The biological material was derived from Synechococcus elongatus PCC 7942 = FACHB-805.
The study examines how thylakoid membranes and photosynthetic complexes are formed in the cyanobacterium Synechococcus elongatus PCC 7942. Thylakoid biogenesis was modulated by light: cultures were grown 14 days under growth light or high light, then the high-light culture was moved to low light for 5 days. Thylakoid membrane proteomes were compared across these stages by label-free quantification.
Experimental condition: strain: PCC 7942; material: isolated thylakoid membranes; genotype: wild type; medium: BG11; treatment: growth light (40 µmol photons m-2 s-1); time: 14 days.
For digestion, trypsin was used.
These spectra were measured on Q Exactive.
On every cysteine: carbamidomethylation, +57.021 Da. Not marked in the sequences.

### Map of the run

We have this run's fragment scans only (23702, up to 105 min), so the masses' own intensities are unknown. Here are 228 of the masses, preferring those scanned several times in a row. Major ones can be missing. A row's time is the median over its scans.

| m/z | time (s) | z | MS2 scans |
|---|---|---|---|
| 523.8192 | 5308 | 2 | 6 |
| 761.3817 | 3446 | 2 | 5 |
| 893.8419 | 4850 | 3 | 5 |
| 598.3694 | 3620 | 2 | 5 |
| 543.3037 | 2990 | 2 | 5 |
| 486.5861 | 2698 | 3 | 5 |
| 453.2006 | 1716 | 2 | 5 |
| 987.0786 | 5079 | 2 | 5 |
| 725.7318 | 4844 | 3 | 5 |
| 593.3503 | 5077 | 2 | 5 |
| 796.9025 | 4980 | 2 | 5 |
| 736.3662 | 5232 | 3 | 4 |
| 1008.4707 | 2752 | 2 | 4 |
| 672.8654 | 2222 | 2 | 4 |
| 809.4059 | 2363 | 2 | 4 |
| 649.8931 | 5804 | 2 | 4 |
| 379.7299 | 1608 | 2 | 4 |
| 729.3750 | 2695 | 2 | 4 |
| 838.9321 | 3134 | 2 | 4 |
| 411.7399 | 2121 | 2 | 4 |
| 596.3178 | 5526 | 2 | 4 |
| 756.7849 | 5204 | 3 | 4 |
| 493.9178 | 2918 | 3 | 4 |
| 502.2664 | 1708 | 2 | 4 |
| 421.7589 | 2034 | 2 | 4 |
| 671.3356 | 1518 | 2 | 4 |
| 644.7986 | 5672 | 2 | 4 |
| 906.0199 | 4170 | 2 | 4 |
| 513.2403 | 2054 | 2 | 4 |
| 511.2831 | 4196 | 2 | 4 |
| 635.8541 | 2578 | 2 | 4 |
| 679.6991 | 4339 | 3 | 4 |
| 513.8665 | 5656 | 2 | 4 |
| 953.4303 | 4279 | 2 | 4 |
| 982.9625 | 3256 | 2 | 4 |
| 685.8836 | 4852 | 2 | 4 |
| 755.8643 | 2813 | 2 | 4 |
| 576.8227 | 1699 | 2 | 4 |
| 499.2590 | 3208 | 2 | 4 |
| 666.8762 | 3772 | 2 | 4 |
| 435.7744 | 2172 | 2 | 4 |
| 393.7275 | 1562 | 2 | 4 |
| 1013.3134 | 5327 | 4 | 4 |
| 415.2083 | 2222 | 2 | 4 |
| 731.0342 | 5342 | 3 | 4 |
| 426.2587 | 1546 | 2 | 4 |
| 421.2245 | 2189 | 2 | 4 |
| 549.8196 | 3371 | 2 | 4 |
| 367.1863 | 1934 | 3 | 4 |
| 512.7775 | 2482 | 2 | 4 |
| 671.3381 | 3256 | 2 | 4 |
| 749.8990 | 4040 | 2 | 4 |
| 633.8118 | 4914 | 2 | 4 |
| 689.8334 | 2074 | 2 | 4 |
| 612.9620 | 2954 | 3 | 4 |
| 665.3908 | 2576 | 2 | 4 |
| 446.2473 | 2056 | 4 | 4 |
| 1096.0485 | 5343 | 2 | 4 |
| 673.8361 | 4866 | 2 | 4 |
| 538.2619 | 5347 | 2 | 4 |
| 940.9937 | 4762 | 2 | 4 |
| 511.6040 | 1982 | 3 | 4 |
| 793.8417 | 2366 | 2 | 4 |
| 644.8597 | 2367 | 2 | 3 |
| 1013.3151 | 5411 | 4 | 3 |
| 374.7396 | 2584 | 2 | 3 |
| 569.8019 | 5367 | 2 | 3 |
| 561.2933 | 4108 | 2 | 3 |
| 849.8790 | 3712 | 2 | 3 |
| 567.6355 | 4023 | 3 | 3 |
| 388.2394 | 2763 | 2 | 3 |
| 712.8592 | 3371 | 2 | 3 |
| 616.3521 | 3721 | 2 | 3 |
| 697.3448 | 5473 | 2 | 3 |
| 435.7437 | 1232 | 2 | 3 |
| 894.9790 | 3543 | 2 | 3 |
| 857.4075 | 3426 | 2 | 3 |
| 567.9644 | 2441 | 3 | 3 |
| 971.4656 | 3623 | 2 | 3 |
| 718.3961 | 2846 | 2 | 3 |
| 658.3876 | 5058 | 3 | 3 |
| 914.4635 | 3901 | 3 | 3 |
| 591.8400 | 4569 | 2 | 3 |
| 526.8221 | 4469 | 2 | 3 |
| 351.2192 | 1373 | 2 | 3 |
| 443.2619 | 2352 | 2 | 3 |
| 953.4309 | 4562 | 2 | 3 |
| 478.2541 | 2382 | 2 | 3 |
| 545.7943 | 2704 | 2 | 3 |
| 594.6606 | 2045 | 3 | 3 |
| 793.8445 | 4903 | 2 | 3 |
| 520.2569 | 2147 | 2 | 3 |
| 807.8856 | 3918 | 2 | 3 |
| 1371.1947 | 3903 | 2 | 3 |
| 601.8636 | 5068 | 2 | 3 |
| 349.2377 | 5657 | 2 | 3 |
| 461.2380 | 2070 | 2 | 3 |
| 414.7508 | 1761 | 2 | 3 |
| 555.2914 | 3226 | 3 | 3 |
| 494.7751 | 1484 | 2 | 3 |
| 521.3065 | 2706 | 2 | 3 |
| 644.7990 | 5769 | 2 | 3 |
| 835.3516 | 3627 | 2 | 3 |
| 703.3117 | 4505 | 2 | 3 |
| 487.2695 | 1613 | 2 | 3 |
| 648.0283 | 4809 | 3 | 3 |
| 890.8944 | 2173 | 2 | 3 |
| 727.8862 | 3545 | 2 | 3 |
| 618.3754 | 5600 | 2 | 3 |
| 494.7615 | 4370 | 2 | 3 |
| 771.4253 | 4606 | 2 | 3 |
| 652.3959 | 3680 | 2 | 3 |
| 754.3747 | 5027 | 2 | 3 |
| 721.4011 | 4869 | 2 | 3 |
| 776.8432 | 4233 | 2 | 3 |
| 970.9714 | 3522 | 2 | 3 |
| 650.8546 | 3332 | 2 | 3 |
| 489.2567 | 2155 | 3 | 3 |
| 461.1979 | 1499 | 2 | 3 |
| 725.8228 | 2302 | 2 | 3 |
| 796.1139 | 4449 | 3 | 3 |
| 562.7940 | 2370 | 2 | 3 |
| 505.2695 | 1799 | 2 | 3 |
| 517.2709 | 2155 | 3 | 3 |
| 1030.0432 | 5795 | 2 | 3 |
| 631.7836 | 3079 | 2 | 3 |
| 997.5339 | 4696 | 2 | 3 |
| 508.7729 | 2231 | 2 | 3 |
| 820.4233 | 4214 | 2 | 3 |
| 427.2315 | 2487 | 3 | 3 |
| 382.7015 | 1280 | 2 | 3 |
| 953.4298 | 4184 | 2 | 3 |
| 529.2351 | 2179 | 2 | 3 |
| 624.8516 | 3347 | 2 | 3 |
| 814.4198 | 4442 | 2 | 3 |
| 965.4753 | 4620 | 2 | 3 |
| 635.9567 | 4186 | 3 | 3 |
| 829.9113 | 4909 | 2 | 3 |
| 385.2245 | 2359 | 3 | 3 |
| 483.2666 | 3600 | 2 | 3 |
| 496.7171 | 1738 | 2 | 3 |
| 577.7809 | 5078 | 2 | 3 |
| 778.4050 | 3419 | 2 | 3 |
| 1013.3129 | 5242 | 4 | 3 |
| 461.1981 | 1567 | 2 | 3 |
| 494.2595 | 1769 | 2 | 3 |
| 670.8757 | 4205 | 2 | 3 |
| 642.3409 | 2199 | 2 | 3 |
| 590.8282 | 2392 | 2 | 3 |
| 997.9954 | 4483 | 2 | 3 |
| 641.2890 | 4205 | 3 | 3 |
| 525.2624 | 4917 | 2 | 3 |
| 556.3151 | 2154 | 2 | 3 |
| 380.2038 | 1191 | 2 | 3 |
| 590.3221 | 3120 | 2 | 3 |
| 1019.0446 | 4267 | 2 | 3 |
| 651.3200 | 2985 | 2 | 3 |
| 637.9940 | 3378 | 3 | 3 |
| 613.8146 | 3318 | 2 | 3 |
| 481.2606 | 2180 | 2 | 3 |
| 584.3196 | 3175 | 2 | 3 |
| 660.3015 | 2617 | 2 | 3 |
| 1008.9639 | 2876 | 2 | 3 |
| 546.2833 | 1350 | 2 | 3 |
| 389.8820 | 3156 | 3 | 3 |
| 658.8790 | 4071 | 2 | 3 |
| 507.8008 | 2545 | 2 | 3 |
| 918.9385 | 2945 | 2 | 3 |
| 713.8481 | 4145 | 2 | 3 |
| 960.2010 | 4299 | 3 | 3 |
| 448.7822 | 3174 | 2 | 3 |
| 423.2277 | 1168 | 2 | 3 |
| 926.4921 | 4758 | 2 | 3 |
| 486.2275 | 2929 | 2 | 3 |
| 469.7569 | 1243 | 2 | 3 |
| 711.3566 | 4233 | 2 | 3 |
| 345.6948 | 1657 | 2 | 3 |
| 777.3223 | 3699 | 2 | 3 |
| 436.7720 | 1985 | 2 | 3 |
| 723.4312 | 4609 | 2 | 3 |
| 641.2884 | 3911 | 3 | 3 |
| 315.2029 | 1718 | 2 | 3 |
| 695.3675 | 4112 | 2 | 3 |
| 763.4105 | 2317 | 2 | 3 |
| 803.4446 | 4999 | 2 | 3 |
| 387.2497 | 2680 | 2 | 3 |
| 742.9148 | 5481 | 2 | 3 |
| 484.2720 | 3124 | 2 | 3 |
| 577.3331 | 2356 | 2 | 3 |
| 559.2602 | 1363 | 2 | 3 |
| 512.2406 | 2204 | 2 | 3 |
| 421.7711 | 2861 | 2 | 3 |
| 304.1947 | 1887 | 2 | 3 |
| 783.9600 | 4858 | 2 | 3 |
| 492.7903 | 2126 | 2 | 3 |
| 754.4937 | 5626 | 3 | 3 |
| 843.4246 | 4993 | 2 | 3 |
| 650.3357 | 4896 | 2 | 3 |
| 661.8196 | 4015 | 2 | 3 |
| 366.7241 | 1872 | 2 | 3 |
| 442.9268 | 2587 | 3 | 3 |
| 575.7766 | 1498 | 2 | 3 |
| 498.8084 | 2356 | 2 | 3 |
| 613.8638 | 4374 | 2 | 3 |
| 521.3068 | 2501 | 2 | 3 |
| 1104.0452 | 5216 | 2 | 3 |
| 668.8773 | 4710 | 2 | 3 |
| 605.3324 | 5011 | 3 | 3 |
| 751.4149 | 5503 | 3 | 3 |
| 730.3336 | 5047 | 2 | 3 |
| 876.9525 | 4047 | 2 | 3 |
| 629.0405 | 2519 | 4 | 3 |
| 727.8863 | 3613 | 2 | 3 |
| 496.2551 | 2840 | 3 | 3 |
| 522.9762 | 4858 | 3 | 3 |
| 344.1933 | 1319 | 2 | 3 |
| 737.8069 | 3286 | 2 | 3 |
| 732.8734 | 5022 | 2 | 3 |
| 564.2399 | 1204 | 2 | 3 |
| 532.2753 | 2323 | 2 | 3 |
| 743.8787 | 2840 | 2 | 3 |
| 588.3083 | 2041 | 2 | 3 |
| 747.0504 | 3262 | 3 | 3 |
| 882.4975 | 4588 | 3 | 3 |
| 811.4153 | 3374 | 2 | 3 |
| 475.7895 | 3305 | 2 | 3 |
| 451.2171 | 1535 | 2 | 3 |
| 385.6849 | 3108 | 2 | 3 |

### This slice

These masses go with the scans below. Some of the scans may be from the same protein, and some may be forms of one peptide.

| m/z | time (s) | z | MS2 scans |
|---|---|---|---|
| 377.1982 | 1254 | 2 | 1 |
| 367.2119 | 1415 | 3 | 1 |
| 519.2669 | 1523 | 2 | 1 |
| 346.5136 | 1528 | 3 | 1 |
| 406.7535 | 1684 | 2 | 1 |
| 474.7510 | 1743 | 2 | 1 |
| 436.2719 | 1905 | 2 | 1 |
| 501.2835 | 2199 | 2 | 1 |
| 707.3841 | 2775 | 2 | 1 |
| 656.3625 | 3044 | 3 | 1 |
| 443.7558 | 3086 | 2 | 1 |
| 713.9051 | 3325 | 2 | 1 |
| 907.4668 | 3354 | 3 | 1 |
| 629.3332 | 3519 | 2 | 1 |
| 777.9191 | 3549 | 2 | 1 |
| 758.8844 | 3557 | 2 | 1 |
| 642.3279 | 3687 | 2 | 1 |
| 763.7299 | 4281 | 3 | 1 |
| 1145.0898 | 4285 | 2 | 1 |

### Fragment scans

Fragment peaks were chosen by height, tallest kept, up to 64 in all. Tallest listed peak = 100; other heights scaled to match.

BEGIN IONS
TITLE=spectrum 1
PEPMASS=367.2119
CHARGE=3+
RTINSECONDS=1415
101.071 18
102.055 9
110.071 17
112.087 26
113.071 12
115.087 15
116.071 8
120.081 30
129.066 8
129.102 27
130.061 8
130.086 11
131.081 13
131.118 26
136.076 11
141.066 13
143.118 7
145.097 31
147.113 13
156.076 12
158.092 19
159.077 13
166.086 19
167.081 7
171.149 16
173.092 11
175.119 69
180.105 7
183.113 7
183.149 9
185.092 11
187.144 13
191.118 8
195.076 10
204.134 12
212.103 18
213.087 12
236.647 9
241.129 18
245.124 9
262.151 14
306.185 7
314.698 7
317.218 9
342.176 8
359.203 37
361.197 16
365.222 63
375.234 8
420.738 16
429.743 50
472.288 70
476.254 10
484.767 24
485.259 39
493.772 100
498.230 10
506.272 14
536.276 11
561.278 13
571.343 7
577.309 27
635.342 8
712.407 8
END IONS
Labelled peaks:
y1 +R: 175.119
y2 +S: 262.151
y3 +L: 375.234
y4 +P: 472.288
y4^2: 236.647
y5^2 +R: 314.698
y6^2 +T: 365.222
y7^2 +E: 429.743
y8^2 +Q: 493.772
y1-17: 158.092
y2-17: 245.124
y5-17^2: 306.185
y6-17: 712.407
y7-18^2: 420.738
y8-18^2: 484.767
y8-17^2: 485.259
Q immonium: 101.071
E immonium: 102.055
R-17 immonium: 112.087
Likeliest peptide: IQETRPLSR (99%)

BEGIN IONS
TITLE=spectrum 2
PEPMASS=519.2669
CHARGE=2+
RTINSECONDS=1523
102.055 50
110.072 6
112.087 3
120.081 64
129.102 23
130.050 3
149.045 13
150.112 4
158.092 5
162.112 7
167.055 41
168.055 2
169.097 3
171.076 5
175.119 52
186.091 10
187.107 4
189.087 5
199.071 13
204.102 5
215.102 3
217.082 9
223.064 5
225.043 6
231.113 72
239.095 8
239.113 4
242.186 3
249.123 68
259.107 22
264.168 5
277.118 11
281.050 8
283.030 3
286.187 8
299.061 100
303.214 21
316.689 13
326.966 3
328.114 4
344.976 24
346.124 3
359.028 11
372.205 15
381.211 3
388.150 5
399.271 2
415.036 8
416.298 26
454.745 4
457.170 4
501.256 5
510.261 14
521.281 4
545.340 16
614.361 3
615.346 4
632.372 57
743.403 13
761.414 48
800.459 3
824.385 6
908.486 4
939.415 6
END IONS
Labelled peaks:
y1 +R: 175.119
y2 +K: 303.214
y3 +I: 416.298
y4 +E: 545.340
y5 +S: 632.372
y5^2: 316.689
y6 +E: 761.414
y6^2: 381.211
y7 +F: 908.486
y7^2: 454.745
b2 +EF: 277.118
y1-17: 158.092
y2-17: 286.187
y3-17: 399.271
y4-18^2: 264.168
y5-18: 614.361
y5-17: 615.346
y6-18: 743.403
y6-18^2: 372.205
b2-18: 259.107
b3-18: 388.150
a1: 102.055
a2: 249.123
precursor-18^2: 510.261
internal-ES-28: 189.087
internal-ES-18: 199.071
internal-ES: 217.082
internal-IK: 242.186
internal-ESE-18: 328.114
internal-ESE: 346.124
R-17 immonium: 112.087
F immonium: 120.081
Likeliest peptide: EFESEIKR (99%)

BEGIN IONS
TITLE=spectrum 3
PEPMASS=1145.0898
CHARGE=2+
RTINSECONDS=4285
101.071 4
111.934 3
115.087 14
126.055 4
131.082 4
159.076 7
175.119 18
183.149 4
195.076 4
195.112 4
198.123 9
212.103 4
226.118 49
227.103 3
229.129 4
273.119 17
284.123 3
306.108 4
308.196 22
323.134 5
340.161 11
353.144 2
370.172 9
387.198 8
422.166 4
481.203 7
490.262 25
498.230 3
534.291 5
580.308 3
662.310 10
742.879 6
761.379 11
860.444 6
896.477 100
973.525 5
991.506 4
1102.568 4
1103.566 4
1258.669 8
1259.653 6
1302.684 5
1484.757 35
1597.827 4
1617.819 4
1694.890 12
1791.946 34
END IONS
Labelled peaks:
y1 +R: 175.119
y4 +LSD: 490.262
y6 +GD: 662.310
y7 +V: 761.379
y8 +V: 860.444
y9 +L: 973.525
y10 +E: 1102.568
y12 +GV: 1258.669
y14 +PE: 1484.757
y14^2: 742.879
y15 +L: 1597.827
y16 +P: 1694.890
y17 +P: 1791.946
y17^2: 896.477
b2 +SA: 159.076
b3 +N: 273.119
b4 +P: 370.172
b5 +Q: 498.230
b4-17: 353.144
b5-17: 481.203
a2: 131.082
internal-PP: 195.112
internal-PQ-28: 198.123
internal-NP: 212.103
internal-PQ: 226.118
internal-PE: 227.103
internal-PEG: 284.123
internal-PPL: 308.196
internal-NPQ: 340.161
internal-PPLPE: 534.291
Q immonium: 101.071
y10+i: 1103.566
Likeliest peptide: SANPQPPLPEGVELVVGDLSDR (99%)

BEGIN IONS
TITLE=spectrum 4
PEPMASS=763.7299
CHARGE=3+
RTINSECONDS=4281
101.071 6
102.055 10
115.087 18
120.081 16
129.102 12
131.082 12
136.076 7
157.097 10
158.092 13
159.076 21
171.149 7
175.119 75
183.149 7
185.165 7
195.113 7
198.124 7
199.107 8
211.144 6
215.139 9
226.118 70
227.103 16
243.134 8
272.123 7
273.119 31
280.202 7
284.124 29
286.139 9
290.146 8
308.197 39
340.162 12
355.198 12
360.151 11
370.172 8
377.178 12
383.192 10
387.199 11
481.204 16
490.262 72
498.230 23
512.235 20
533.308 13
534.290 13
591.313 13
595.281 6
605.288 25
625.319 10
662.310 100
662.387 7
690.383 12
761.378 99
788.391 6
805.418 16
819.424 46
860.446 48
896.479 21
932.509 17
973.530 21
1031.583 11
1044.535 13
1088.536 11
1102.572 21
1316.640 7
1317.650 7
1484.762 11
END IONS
Same neutral mass as scan 3, in a different charge state and at about the same time. Recurring here: that scan's y4, y6, y7, y8, y9, y10, y14 and y17^2.
Labelled peaks:
y1 +R: 175.119
y2 +D: 290.146
y3 +S: 377.178
y4 +L: 490.262
y5 +D: 605.288
y6 +G: 662.310
y7 +V: 761.378
y8 +V: 860.446
y9 +L: 973.530
y10 +E: 1102.572
y14: 1484.762
y17^2 +PPL: 896.479
b2 +SA: 159.076
b3 +N: 273.119
b4 +P: 370.172
b5 +Q: 498.230
b6 +P: 595.281
b8 +PL: 805.418
b11 +PEG: 1088.536
b13 +VE: 1316.640
y1-17: 158.092
y3-17: 360.151
b5-17: 481.204
b8-17: 788.391
a2: 131.082
internal-GV-28: 129.102
internal-GV: 157.097
internal-PL-28: 183.149
internal-PP: 195.113
internal-PQ-28: 198.124
internal-PE-28: 199.107
internal-PL: 211.144
internal-EL-28: 215.139
internal-PQ: 226.118
internal-PE: 227.103
internal-EL: 243.134
internal-VGD: 272.123
internal-PEG: 284.124
internal-EGV: 286.139
internal-PPL: 308.197
internal-NPQ: 340.162
internal-PEGV: 383.192
internal-PEGVE: 512.235
internal-PQPPL: 533.308
internal-PPLPE: 534.290
internal-PPLPEG: 591.313
internal-PEGVEL: 625.319
Q immonium: 101.071
E immonium: 102.055
b13+i: 1317.650
Likeliest peptide: SANPQPPLPEGVELVVGDLSDR (99%)

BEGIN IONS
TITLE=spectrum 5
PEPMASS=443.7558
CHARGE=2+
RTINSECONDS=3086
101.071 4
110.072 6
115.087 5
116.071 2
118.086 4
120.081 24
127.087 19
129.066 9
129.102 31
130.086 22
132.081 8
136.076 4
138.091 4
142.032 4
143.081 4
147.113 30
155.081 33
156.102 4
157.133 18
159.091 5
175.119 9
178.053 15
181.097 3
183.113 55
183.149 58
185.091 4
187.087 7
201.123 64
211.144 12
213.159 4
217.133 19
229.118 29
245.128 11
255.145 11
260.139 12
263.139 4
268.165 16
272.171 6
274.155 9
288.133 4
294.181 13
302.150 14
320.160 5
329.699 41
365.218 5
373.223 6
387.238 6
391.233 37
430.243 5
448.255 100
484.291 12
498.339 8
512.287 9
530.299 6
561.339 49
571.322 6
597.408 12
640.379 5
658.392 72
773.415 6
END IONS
Labelled peaks:
y1 +K: 147.113
y2 +F: 294.181
y3 +P: 391.233
y4 +G: 448.255
y5 +L: 561.339
y6 +P: 658.392
y6^2: 329.699
y7 +D: 773.415
b2 +LD: 229.118
y1-18: 129.102
y1-17: 130.086
y3-18: 373.223
y4-18: 430.243
a2: 201.123
internal-GP-28: 127.087
internal-GP: 155.081
internal-PL-28: 183.149
internal-PL: 211.144
internal-PF-28: 217.133
internal-PF: 245.128
internal-PLG: 268.165
internal-GPF: 302.150
internal-PLGP: 365.218
internal-PLGPF: 512.287
F immonium: 120.081
Likeliest peptide: LDPLGPFK (99%)

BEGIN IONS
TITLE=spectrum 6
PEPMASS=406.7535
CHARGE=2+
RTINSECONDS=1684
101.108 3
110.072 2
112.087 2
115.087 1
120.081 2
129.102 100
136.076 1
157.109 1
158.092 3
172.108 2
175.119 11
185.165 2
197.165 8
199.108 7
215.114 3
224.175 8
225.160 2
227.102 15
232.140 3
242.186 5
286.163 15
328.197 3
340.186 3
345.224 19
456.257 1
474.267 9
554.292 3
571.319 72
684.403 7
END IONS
Labelled peaks:
y1 +R: 175.119
y2 +G: 232.140
y3 +I: 345.224
y4 +E: 474.267
y5 +P: 571.319
y5^2: 286.163
y6 +L: 684.403
b2 +KL: 242.186
y1-18: 157.109
y1-17: 158.092
y2-17: 215.114
y3-17: 328.197
y4-18: 456.257
y5-17: 554.292
b2-18: 224.175
b2-17: 225.160
a1: 101.108
internal-PE-28: 199.108
internal-PE: 227.102
internal-LPE: 340.186
R-17 immonium: 112.087
Likeliest peptide: KLPEIGR (99%)

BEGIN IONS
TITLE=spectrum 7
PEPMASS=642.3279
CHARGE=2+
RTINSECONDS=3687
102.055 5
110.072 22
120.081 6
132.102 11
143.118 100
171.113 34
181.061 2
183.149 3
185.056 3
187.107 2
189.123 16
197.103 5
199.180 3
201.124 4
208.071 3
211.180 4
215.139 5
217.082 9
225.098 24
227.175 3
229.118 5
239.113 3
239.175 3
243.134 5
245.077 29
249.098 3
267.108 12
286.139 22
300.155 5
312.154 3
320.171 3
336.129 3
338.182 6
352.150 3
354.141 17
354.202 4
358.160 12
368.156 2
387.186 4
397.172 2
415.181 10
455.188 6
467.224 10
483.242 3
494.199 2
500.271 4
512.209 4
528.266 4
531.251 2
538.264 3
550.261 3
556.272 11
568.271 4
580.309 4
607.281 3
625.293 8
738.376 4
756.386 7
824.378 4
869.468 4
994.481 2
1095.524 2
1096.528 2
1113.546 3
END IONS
Labelled peaks:
y1 +I: 132.102
y2 +G: 189.123
y5 +HET: 556.272
y7 +IS: 756.386
y8 +L: 869.468
y10 +DE: 1113.546
b2 +GL: 171.113
b3 +D: 286.139
b4 +E: 415.181
b5 +L: 528.266
b9: 994.481
b10 +T: 1095.524
y5-18: 538.264
y6-18: 625.293
y7-18: 738.376
b4-18: 397.172
a2: 143.118
a4: 387.186
a5: 500.271
internal-SH-28: 197.103
internal-LI-28: 199.180
internal-IS: 201.124
internal-EL-28: 215.139
internal-DE-28: 217.082
internal-SH: 225.098
internal-LI: 227.175
internal-LD: 229.118
internal-HE-28: 239.113
internal-EL: 243.134
internal-DE: 245.077
internal-HE-18: 249.098
internal-HE: 267.108
internal-ISH-18: 320.171
internal-SHE-18: 336.129
internal-ISH: 338.182
internal-SHE: 354.141
internal-LDE: 358.160
internal-HET: 368.156
internal-SHET: 455.188
internal-ISHE: 467.224
E immonium: 102.055
H immonium: 110.072
b10+i: 1096.528
Likeliest peptide: GLDELISHETGI (99%)

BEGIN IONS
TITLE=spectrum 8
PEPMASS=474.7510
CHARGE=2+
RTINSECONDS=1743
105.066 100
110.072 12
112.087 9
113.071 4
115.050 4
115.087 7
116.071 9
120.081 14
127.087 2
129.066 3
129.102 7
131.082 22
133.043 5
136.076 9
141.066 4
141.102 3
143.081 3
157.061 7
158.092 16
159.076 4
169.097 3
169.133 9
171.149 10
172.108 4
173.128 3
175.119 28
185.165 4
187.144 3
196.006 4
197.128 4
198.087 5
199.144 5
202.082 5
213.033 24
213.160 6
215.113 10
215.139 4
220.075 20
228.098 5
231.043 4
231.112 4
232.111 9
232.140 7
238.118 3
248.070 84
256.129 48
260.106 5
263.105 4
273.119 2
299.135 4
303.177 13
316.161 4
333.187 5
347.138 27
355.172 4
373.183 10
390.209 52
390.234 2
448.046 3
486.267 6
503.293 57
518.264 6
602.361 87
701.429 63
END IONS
Labelled peaks:
y1 +R: 175.119
y2 +G: 232.140
y3 +T: 333.187
y4 +G: 390.209
y5 +L: 503.293
y6 +V: 602.361
y7 +V: 701.429
b2 +SC: 248.070
b3 +V: 347.138
y1-17: 158.092
y2-17: 215.113
y3-17: 316.161
y4-17: 373.183
y5-17: 486.267
a2: 220.075
internal-GT-28: 131.082
internal-GT-18: 141.066
internal-GT: 159.076
internal-VV-28: 171.149
internal-VL-28: 185.165
internal-VV: 199.144
internal-VL: 213.160
internal-CV-28: 232.111
internal-CV: 260.106
R-17 immonium: 112.087
C(cam) immonium: 133.043
Likeliest peptide: SCVVLGTGR (99%)

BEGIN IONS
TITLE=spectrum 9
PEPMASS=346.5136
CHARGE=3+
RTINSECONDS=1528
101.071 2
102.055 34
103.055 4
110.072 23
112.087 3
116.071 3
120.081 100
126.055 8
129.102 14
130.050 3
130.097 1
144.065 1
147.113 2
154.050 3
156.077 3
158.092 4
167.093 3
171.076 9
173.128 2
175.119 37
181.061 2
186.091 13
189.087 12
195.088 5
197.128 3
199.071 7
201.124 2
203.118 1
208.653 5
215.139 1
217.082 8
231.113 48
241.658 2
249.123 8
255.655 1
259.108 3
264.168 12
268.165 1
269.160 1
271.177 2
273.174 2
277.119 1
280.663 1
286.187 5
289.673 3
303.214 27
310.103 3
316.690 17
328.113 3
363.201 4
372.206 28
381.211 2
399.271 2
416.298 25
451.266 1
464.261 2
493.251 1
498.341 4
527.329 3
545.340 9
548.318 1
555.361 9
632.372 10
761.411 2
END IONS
Same neutral mass as scan 2, in a different charge state and at about the same time. The peaks in common include scan 2's y1, y2, y3, y4, y5, y5^2, y6 and y6^2.
Labelled peaks:
y1 +R: 175.119
y2 +K: 303.214
y3 +I: 416.298
y3^2: 208.653
y4 +E: 545.340
y4^2: 273.174
y5 +S: 632.372
y5^2: 316.690
y6 +E: 761.411
y6^2: 381.211
b2 +EF: 277.119
y1-17: 158.092
y2-17: 286.187
y3-17: 399.271
y4-18: 527.329
y4-18^2: 264.168
y6-18^2: 372.206
b2-18: 259.108
a1: 102.055
a2: 249.123
internal-ES-28: 189.087
internal-ES-18: 199.071
internal-ES: 217.082
R-17 immonium: 112.087
F immonium: 120.081
Likeliest peptide: EFESEIKR (99%)

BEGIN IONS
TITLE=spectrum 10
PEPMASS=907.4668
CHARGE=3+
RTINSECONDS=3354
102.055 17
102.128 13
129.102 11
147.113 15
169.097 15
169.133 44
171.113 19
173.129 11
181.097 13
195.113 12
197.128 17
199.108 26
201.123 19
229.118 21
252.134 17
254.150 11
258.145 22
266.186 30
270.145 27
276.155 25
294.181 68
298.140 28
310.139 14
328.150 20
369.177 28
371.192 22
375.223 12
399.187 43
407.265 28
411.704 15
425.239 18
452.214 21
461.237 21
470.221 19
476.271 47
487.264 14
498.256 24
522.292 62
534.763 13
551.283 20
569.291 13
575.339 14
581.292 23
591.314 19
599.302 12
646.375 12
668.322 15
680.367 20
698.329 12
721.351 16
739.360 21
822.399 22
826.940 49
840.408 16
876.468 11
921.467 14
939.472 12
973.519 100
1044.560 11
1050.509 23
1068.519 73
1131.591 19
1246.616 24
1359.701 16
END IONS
Labelled peaks:
y1 +K: 147.113
y2 +E: 276.155
y3 +V: 375.223
y4 +T: 476.271
y5 +V: 575.339
y6 +A: 646.375
y8 +TE: 876.468
y9 +P: 973.519
y9^2: 487.264
y10 +A: 1044.560
y11 +S: 1131.591
y12 +D: 1246.616
y13 +L: 1359.701
y16^2 +PPV: 826.940
b2 +TP: 199.108
b3 +A: 270.145
b4 +T: 371.192
b7 +PAE: 668.322
b8 +A: 739.360
b9 +T: 840.408
b10 +V: 939.472
b11 +E: 1068.519
y1-18: 129.102
y2-18: 258.145
b2-18: 181.097
b3-18: 252.134
b8-18: 721.351
b9-18: 822.399
b10-18: 921.467
b11-18: 1050.509
a2: 171.113
internal-PA: 169.097
internal-PV-28: 169.133
internal-TV-28: 173.129
internal-PP: 195.113
internal-PV: 197.128
internal-TV: 201.123
internal-VE: 229.118
internal-PPV: 294.181
internal-PAE: 298.140
internal-PTE-18: 310.139
internal-PTE: 328.150
internal-PAEA: 369.177
internal-TPAE: 399.187
internal-PPVL: 407.265
internal-PVLD: 425.239
internal-PAEAT: 470.221
internal-PTEAV: 498.256
internal-PPVLD: 522.292
internal-PAEATV: 569.291
internal-PTEAVT: 599.302
E immonium: 102.055
Likeliest peptide: TPATPAEATVEPPVLDSAPTEAVTVEK (99%)

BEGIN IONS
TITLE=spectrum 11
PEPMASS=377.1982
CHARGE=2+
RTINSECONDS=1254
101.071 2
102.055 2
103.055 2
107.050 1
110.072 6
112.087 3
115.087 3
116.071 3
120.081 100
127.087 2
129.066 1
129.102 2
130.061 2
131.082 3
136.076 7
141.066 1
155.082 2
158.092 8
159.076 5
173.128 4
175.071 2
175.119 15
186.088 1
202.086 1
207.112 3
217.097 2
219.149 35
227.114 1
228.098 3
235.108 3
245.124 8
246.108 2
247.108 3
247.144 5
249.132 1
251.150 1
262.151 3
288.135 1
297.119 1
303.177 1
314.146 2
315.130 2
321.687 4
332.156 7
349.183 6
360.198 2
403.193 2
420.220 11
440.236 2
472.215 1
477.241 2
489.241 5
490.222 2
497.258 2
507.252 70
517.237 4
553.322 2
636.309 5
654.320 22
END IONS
Labelled peaks:
y1 +R: 175.119
y2 +S: 262.151
y3 +S: 349.183
y4 +A: 420.220
y5 +S: 507.252
y6 +F: 654.320
b2 +VF: 247.144
y1-17: 158.092
y2-17: 245.124
y3-17: 332.156
y4-17: 403.193
y5-18: 489.241
y5-17: 490.222
y6-18: 636.309
a2: 219.149
internal-SA-28: 131.082
internal-SA-18: 141.066
internal-SA: 159.076
internal-SS: 175.071
internal-FS-28: 207.112
internal-FS-18: 217.097
internal-SAS-18: 228.098
internal-FS: 235.108
internal-SAS: 246.108
R-17 immonium: 112.087
F immonium: 120.081
Likeliest peptide: VFSASSR (99%)

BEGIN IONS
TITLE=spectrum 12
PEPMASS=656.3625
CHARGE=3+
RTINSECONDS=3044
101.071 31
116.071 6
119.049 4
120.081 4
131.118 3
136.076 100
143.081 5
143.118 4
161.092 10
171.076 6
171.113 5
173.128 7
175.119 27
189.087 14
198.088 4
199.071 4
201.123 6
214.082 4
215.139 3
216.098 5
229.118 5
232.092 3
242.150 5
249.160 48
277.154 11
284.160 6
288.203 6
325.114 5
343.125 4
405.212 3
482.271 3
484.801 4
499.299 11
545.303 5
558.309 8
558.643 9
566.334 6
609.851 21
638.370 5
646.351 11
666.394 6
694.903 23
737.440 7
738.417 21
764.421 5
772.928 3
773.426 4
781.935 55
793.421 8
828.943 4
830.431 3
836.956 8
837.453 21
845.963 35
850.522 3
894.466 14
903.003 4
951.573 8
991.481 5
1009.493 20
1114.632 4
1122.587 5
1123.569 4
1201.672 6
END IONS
Labelled peaks:
y1 +R: 175.119
y2 +L: 288.203
y5 +PGG: 499.299
y9^2: 484.801
y10^2 +Y: 566.334
y11^2 +S: 609.851
y12^2 +L: 666.394
y13^2 +G: 694.903
y14^2 +S: 738.417
y15^2 +S: 781.935
y16^2 +Q: 845.963
b2 +YL: 277.154
b3 +Q: 405.212
y5-17: 482.271
y6-17: 638.370
y7-17: 737.440
y8-17: 850.522
y9-17: 951.573
y10-17: 1114.632
y11-17: 1201.672
y15-18^2: 772.928
y15-17^2: 773.426
y16-18^2: 836.956
y16-17^2: 837.453
a2: 249.160
internal-GL-28: 143.118
internal-GL: 171.113
internal-LS-28: 173.128
internal-QS-18: 198.088
internal-LS: 201.123
internal-SSG-18: 214.082
internal-TI: 215.139
internal-QS: 216.098
internal-SSG: 232.092
internal-LQ: 242.150
Q immonium: 101.071
Y immonium: 136.076
Likeliest peptide: YLQSSGLSYTIVRPGGLR (99%)

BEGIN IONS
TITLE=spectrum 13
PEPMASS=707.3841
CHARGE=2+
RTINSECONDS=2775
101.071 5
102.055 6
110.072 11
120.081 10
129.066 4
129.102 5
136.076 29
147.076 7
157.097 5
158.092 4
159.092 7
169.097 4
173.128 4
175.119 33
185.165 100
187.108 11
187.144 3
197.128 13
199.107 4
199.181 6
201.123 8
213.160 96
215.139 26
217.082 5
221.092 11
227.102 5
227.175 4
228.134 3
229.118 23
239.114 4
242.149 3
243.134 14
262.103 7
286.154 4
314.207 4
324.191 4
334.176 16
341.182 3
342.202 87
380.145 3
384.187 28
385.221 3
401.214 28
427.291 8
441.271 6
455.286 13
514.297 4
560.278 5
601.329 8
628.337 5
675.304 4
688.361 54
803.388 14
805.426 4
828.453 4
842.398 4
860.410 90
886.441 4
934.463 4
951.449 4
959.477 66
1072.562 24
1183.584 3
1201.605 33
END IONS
Labelled peaks:
y1 +R: 175.119
y3 +PE: 401.214
y4 +L: 514.297
y5 +S: 601.329
y6 +S: 688.361
y7 +D: 803.388
y8 +G: 860.410
y9 +V: 959.477
y10 +I: 1072.562
y11 +E: 1201.605
b2 +IV: 213.160
b3 +E: 342.202
b4 +I: 455.286
y1-17: 158.092
y2-18: 286.154
y3-17: 384.187
y8-18: 842.398
y11-18: 1183.584
b3-18: 324.191
a2: 185.165
a3: 314.207
a4: 427.291
internal-VG-28: 129.102
internal-VG: 157.097
internal-SL-28: 173.128
internal-PE-28: 199.107
internal-SL: 201.123
internal-EI-28: 215.139
internal-PE: 227.102
internal-VE: 229.118
internal-EI: 243.134
internal-VEIV: 441.271
E immonium: 102.055
Likeliest peptide: IVEIVGDSSLPER (99%)

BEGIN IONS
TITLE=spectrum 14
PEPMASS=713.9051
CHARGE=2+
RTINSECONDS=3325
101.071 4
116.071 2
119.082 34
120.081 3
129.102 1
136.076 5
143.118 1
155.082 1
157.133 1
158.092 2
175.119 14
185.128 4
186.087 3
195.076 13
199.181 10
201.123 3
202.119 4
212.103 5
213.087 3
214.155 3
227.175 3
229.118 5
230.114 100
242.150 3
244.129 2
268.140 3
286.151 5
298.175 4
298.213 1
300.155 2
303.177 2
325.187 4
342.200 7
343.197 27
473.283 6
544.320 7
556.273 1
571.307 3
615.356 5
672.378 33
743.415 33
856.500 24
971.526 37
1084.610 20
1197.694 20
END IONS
Labelled peaks:
y1 +R: 175.119
y2 +Q: 303.177
y4 +GI: 473.283
y5 +A: 544.320
y6 +A: 615.356
y7 +G: 672.378
y8 +A: 743.415
y9 +L: 856.500
y10 +D: 971.526
y11 +I: 1084.610
y12 +L: 1197.694
b2 +TQ: 230.114
b3 +L: 343.197
b5 +ID: 571.307
y1-17: 158.092
y2-17: 286.151
b2-18: 212.103
b2-17: 213.087
b3-18: 325.187
a2: 202.119
internal-LA-28: 157.133
internal-LA: 185.128
internal-LI-28: 199.181
internal-ID-28: 201.123
internal-QL-28: 214.155
internal-LI: 227.175
internal-ID: 229.118
internal-QL: 242.150
internal-DLA: 300.155
internal-LID: 342.200
Q immonium: 101.071
Likeliest peptide: TQLIDLAGAAGIQR (99%)

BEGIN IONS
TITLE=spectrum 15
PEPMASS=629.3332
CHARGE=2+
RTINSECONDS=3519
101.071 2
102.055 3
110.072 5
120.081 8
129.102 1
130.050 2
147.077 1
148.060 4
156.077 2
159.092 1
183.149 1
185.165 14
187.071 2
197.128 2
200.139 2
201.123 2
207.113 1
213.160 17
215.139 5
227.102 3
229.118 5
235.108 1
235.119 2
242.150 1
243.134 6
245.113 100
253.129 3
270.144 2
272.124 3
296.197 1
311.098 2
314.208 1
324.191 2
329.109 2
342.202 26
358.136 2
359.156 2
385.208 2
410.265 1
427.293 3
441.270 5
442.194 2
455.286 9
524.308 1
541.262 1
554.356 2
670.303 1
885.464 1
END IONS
Compared with scan 13, the neutral mass is about 156.10 Da lighter. The peaks in common include scan 13's b2, b3 and b4. Shifted by that mass: that scan's y3 to 245.113 (y2 here).
Labelled peaks:
y1 +E: 148.060
y2 +P: 245.113
b2 +IV: 213.160
b3 +E: 342.202
b4 +I: 455.286
b5 +V: 554.356
y1-18: 130.050
y2-18: 227.102
b3-18: 324.191
a2: 185.165
a3: 314.208
a4: 427.293
internal-SL: 201.123
internal-EI-28: 215.139
internal-VE: 229.118
internal-EI: 243.134
internal-VGD: 272.124
internal-VGDS: 359.156
internal-IVGD: 385.208
internal-VEIV: 441.270
E immonium: 102.055
Likeliest peptide: IVEIVGDSSLPE (99%)

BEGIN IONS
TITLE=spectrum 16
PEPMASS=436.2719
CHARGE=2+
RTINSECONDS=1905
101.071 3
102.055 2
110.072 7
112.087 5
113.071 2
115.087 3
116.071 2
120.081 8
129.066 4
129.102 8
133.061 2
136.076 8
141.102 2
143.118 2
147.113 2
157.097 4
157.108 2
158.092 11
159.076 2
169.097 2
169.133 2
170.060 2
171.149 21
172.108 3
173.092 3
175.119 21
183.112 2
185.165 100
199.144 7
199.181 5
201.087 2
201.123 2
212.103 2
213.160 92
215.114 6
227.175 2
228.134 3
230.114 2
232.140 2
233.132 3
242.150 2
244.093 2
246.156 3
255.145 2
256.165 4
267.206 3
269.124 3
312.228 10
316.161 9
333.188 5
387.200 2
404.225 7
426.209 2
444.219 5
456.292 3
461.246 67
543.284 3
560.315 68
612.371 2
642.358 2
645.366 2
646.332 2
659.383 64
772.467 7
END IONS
Labelled peaks:
y1 +R: 175.119
y2 +G: 232.140
y3 +T: 333.188
y4 +A: 404.225
y5 +G: 461.246
y6 +V: 560.315
y7 +V: 659.383
y8 +L: 772.467
b2 +VL: 213.160
b3 +V: 312.228
y1-18: 157.108
y1-17: 158.092
y2-17: 215.114
y3-17: 316.161
y4-17: 387.200
y5-17: 444.219
y6-17: 543.284
y7-17: 642.358
a2: 185.165
internal-GA-28: 101.071
internal-GA: 129.066
internal-VG-28: 129.102
internal-VG: 157.097
internal-TG: 159.076
internal-VV-28: 171.149
internal-AT: 173.092
internal-VV: 199.144
internal-GAT-18: 212.103
internal-VGA: 228.134
internal-GAT: 230.114
internal-VVG: 256.165
R-17 immonium: 112.087
Likeliest peptide: VLVVGATGR (99%)

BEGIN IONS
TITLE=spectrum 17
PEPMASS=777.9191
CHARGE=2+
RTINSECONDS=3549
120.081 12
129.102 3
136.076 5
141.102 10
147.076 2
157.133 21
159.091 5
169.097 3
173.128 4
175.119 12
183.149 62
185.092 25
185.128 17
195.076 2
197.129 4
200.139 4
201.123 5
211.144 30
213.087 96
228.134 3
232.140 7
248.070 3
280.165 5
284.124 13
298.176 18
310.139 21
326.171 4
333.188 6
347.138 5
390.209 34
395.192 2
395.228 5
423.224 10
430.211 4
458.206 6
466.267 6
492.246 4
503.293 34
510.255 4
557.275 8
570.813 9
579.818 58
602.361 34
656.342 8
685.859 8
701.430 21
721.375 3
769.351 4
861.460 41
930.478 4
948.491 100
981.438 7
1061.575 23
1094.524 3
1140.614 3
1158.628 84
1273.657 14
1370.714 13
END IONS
Compared with scan 8, the neutral mass is about 606.34 Da heavier. Shared peaks include scan 8's y1, y2, y3, y4, y5, y6 and y7.
Labelled peaks:
y1 +R: 175.119
y2 +G: 232.140
y3 +T: 333.188
y4 +G: 390.209
y5 +L: 503.293
y6 +V: 602.361
y7 +V: 701.430
y8 +C: 861.460
y9 +S: 948.491
y10 +L: 1061.575
y11 +P: 1158.628
y11^2: 579.818
y12 +D: 1273.657
y13 +P: 1370.714
y13^2: 685.859
y14^2 +A: 721.375
b2 +IA: 185.128
y9-18: 930.478
y11-18: 1140.614
y11-18^2: 570.813
a2: 157.133
internal-AP-28: 141.102
internal-AP: 169.097
internal-LS-28: 173.128
internal-PL-28: 183.149
internal-PD-28: 185.092
internal-LS: 201.123
internal-PL: 211.144
internal-PD: 213.087
internal-SC: 248.070
internal-PLS-18: 280.165
internal-APD: 284.124
internal-PLS: 298.176
internal-PDP: 310.139
internal-DPL: 326.171
internal-SCV: 347.138
internal-PDPL: 423.224
internal-PLSC: 458.206
internal-PDPLS: 510.255
internal-PLSCV: 557.275
internal-PLSCVV: 656.342
Likeliest peptide: IAPDPLSCVVLGTGR (99%)

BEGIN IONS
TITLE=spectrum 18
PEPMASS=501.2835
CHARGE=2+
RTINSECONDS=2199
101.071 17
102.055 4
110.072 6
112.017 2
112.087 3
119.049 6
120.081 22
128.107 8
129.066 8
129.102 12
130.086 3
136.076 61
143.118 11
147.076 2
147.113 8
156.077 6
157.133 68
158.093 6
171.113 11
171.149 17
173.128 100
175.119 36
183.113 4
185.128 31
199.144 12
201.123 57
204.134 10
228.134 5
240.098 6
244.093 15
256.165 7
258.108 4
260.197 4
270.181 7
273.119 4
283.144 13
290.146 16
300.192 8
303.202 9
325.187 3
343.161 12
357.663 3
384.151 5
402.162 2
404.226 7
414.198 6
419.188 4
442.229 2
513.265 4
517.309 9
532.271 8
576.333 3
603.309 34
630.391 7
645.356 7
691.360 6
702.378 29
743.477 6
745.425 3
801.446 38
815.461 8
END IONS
Labelled peaks:
y1 +R: 175.119
y2 +D: 290.146
y3 +E: 419.188
y4 +I: 532.271
y5 +A: 603.309
y6 +V: 702.378
y7 +V: 801.446
b2 +TV: 201.123
b3 +V: 300.192
y1-17: 158.093
y2-17: 273.119
y3-17: 402.162
b2-18: 183.113
a2: 173.128
internal-VA-28: 143.118
internal-AI-28: 157.133
internal-VA: 171.113
internal-VV-28: 171.149
internal-AI: 185.128
internal-VV: 199.144
internal-VVA: 270.181
E immonium: 102.055
R-17 immonium: 112.087
Likeliest peptide: TVVVAIEDR (99%)
Apparently also in the isolation window: EQILLQTR, charge 2, m/z 500.79; its peaks: b2 258.108, y3 404.226, y4 517.309, y5 630.391, y6 743.477

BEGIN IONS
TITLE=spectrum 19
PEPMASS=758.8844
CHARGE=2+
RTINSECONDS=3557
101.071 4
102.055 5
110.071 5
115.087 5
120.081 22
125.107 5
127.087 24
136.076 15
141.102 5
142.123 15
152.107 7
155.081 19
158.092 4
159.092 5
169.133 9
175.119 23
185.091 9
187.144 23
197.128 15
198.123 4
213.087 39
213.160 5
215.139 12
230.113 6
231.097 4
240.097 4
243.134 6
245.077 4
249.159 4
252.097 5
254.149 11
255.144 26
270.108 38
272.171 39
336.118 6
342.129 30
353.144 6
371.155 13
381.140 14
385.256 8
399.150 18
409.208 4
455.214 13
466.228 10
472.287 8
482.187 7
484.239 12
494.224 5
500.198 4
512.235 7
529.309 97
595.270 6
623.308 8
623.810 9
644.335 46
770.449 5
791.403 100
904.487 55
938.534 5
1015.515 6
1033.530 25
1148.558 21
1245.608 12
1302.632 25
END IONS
Labelled peaks:
y1 +R: 175.119
y2 +P: 272.171
y3 +L: 385.256
y4 +S: 472.287
y5 +G: 529.309
y6 +D: 644.335
y7 +F: 791.403
y8 +L: 904.487
y9 +E: 1033.530
y10 +D: 1148.558
y11^2 +P: 623.308
y12 +G: 1302.632
b2 +LT: 215.139
b5 +GPD: 484.239
b12: 1245.608
y1-17: 158.092
y2-17: 255.144
y9-18: 1015.515
b2-18: 197.128
b3-18: 254.149
b5-18: 466.228
b6-18: 595.270
a2: 187.144
internal-GP-28: 127.087
internal-GP: 155.081
internal-PD-28: 185.091
internal-PD: 213.087
internal-EL: 243.134
internal-DE: 245.077
internal-GPD: 270.108
internal-PDE: 342.129
internal-TGPD: 371.155
internal-GPDE: 399.150
internal-PDEL: 455.214
E immonium: 102.055
F immonium: 120.081
y11^2+i: 623.810
Likeliest peptide: LTGPDELFDGSLPR (99%)

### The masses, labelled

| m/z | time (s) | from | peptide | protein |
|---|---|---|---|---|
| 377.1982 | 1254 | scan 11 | VFSASSR | mreB |
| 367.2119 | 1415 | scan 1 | IQETRPLSR | rpsQ |
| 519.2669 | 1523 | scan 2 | EFESEIKR | tatA |
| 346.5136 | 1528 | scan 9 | EFESEIKR | tatA |
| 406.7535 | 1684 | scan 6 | KLPEIGR | tatA |
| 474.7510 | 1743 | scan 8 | SCVVLGTGR | mreB |
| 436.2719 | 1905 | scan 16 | VLVVGATGR | Nucleoside-diphosphate-sugar epimerases-like (Q31QY6) |
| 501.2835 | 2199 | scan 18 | TVVVAIEDR | rpsQ |
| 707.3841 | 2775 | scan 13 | IVEIVGDSSLPER | Nucleoside-diphosphate-sugar epimerases-like (Q31QY6) |
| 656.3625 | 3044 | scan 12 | YLQSSGLSYTIVRPGGLR | Nucleoside-diphosphate-sugar epimerases-like (Q31QY6) |
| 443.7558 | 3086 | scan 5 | LDPLGPFK | Nucleoside-diphosphate-sugar epimerases-like (Q31QY6) |
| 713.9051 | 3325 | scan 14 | TQLIDLAGAAGIQR | Nucleoside-diphosphate-sugar epimerases-like (Q31QY6) |
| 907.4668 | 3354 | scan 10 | TPATPAEATVEPPVLDSAPTEAVTVEK | tatA |
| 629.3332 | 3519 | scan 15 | IVEIVGDSSLPE | Nucleoside-diphosphate-sugar epimerases-like (Q31QY6) |
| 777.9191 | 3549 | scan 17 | IAPDPLSCVVLGTGR | mreB |
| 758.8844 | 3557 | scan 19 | LTGPDELFDGSLPR | Nucleoside-diphosphate-sugar epimerases-like (Q31QY6) |
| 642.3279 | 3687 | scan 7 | GLDELISHETGI | mreB |
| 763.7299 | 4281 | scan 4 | SANPQPPLPEGVELVVGDLSDR | Nucleoside-diphosphate-sugar epimerases-like (Q31QY6) |
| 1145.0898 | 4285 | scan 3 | SANPQPPLPEGVELVVGDLSDR | Nucleoside-diphosphate-sugar epimerases-like (Q31QY6) |

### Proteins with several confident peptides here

- Scans 1 and 18: 2 peptides of Small ribosomal subunit protein uS17 (rpsQ, Q31L16). These scans cover residues 18-26 and 59-67 of its 82 residues.
- Scans 2, 6, 9 and 10: 3 peptides of Sec-independent protein translocase protein TatA (tatA, Q31RR1). These scans cover residues 26-32, 47-54 and 59-85 of its 91 residues.
- Scans 3, 4, 5, 12, 13, 14, 15, 16 and 19: 8 peptides of Nucleoside-diphosphate-sugar epimerases-like (Synpcc7942_0501, Q31QY6). These scans cover residues 3-11, 33-54, 77-84, 91-104, 136-153, 163-176 and 196-208 of its 216 residues.
- Scans 7, 8, 11 and 17: 4 peptides of Cell shape-determining protein MreB (mreB, Q31RI7). These scans cover residues 298-309, 313-327 and 338-344 of its 345 residues.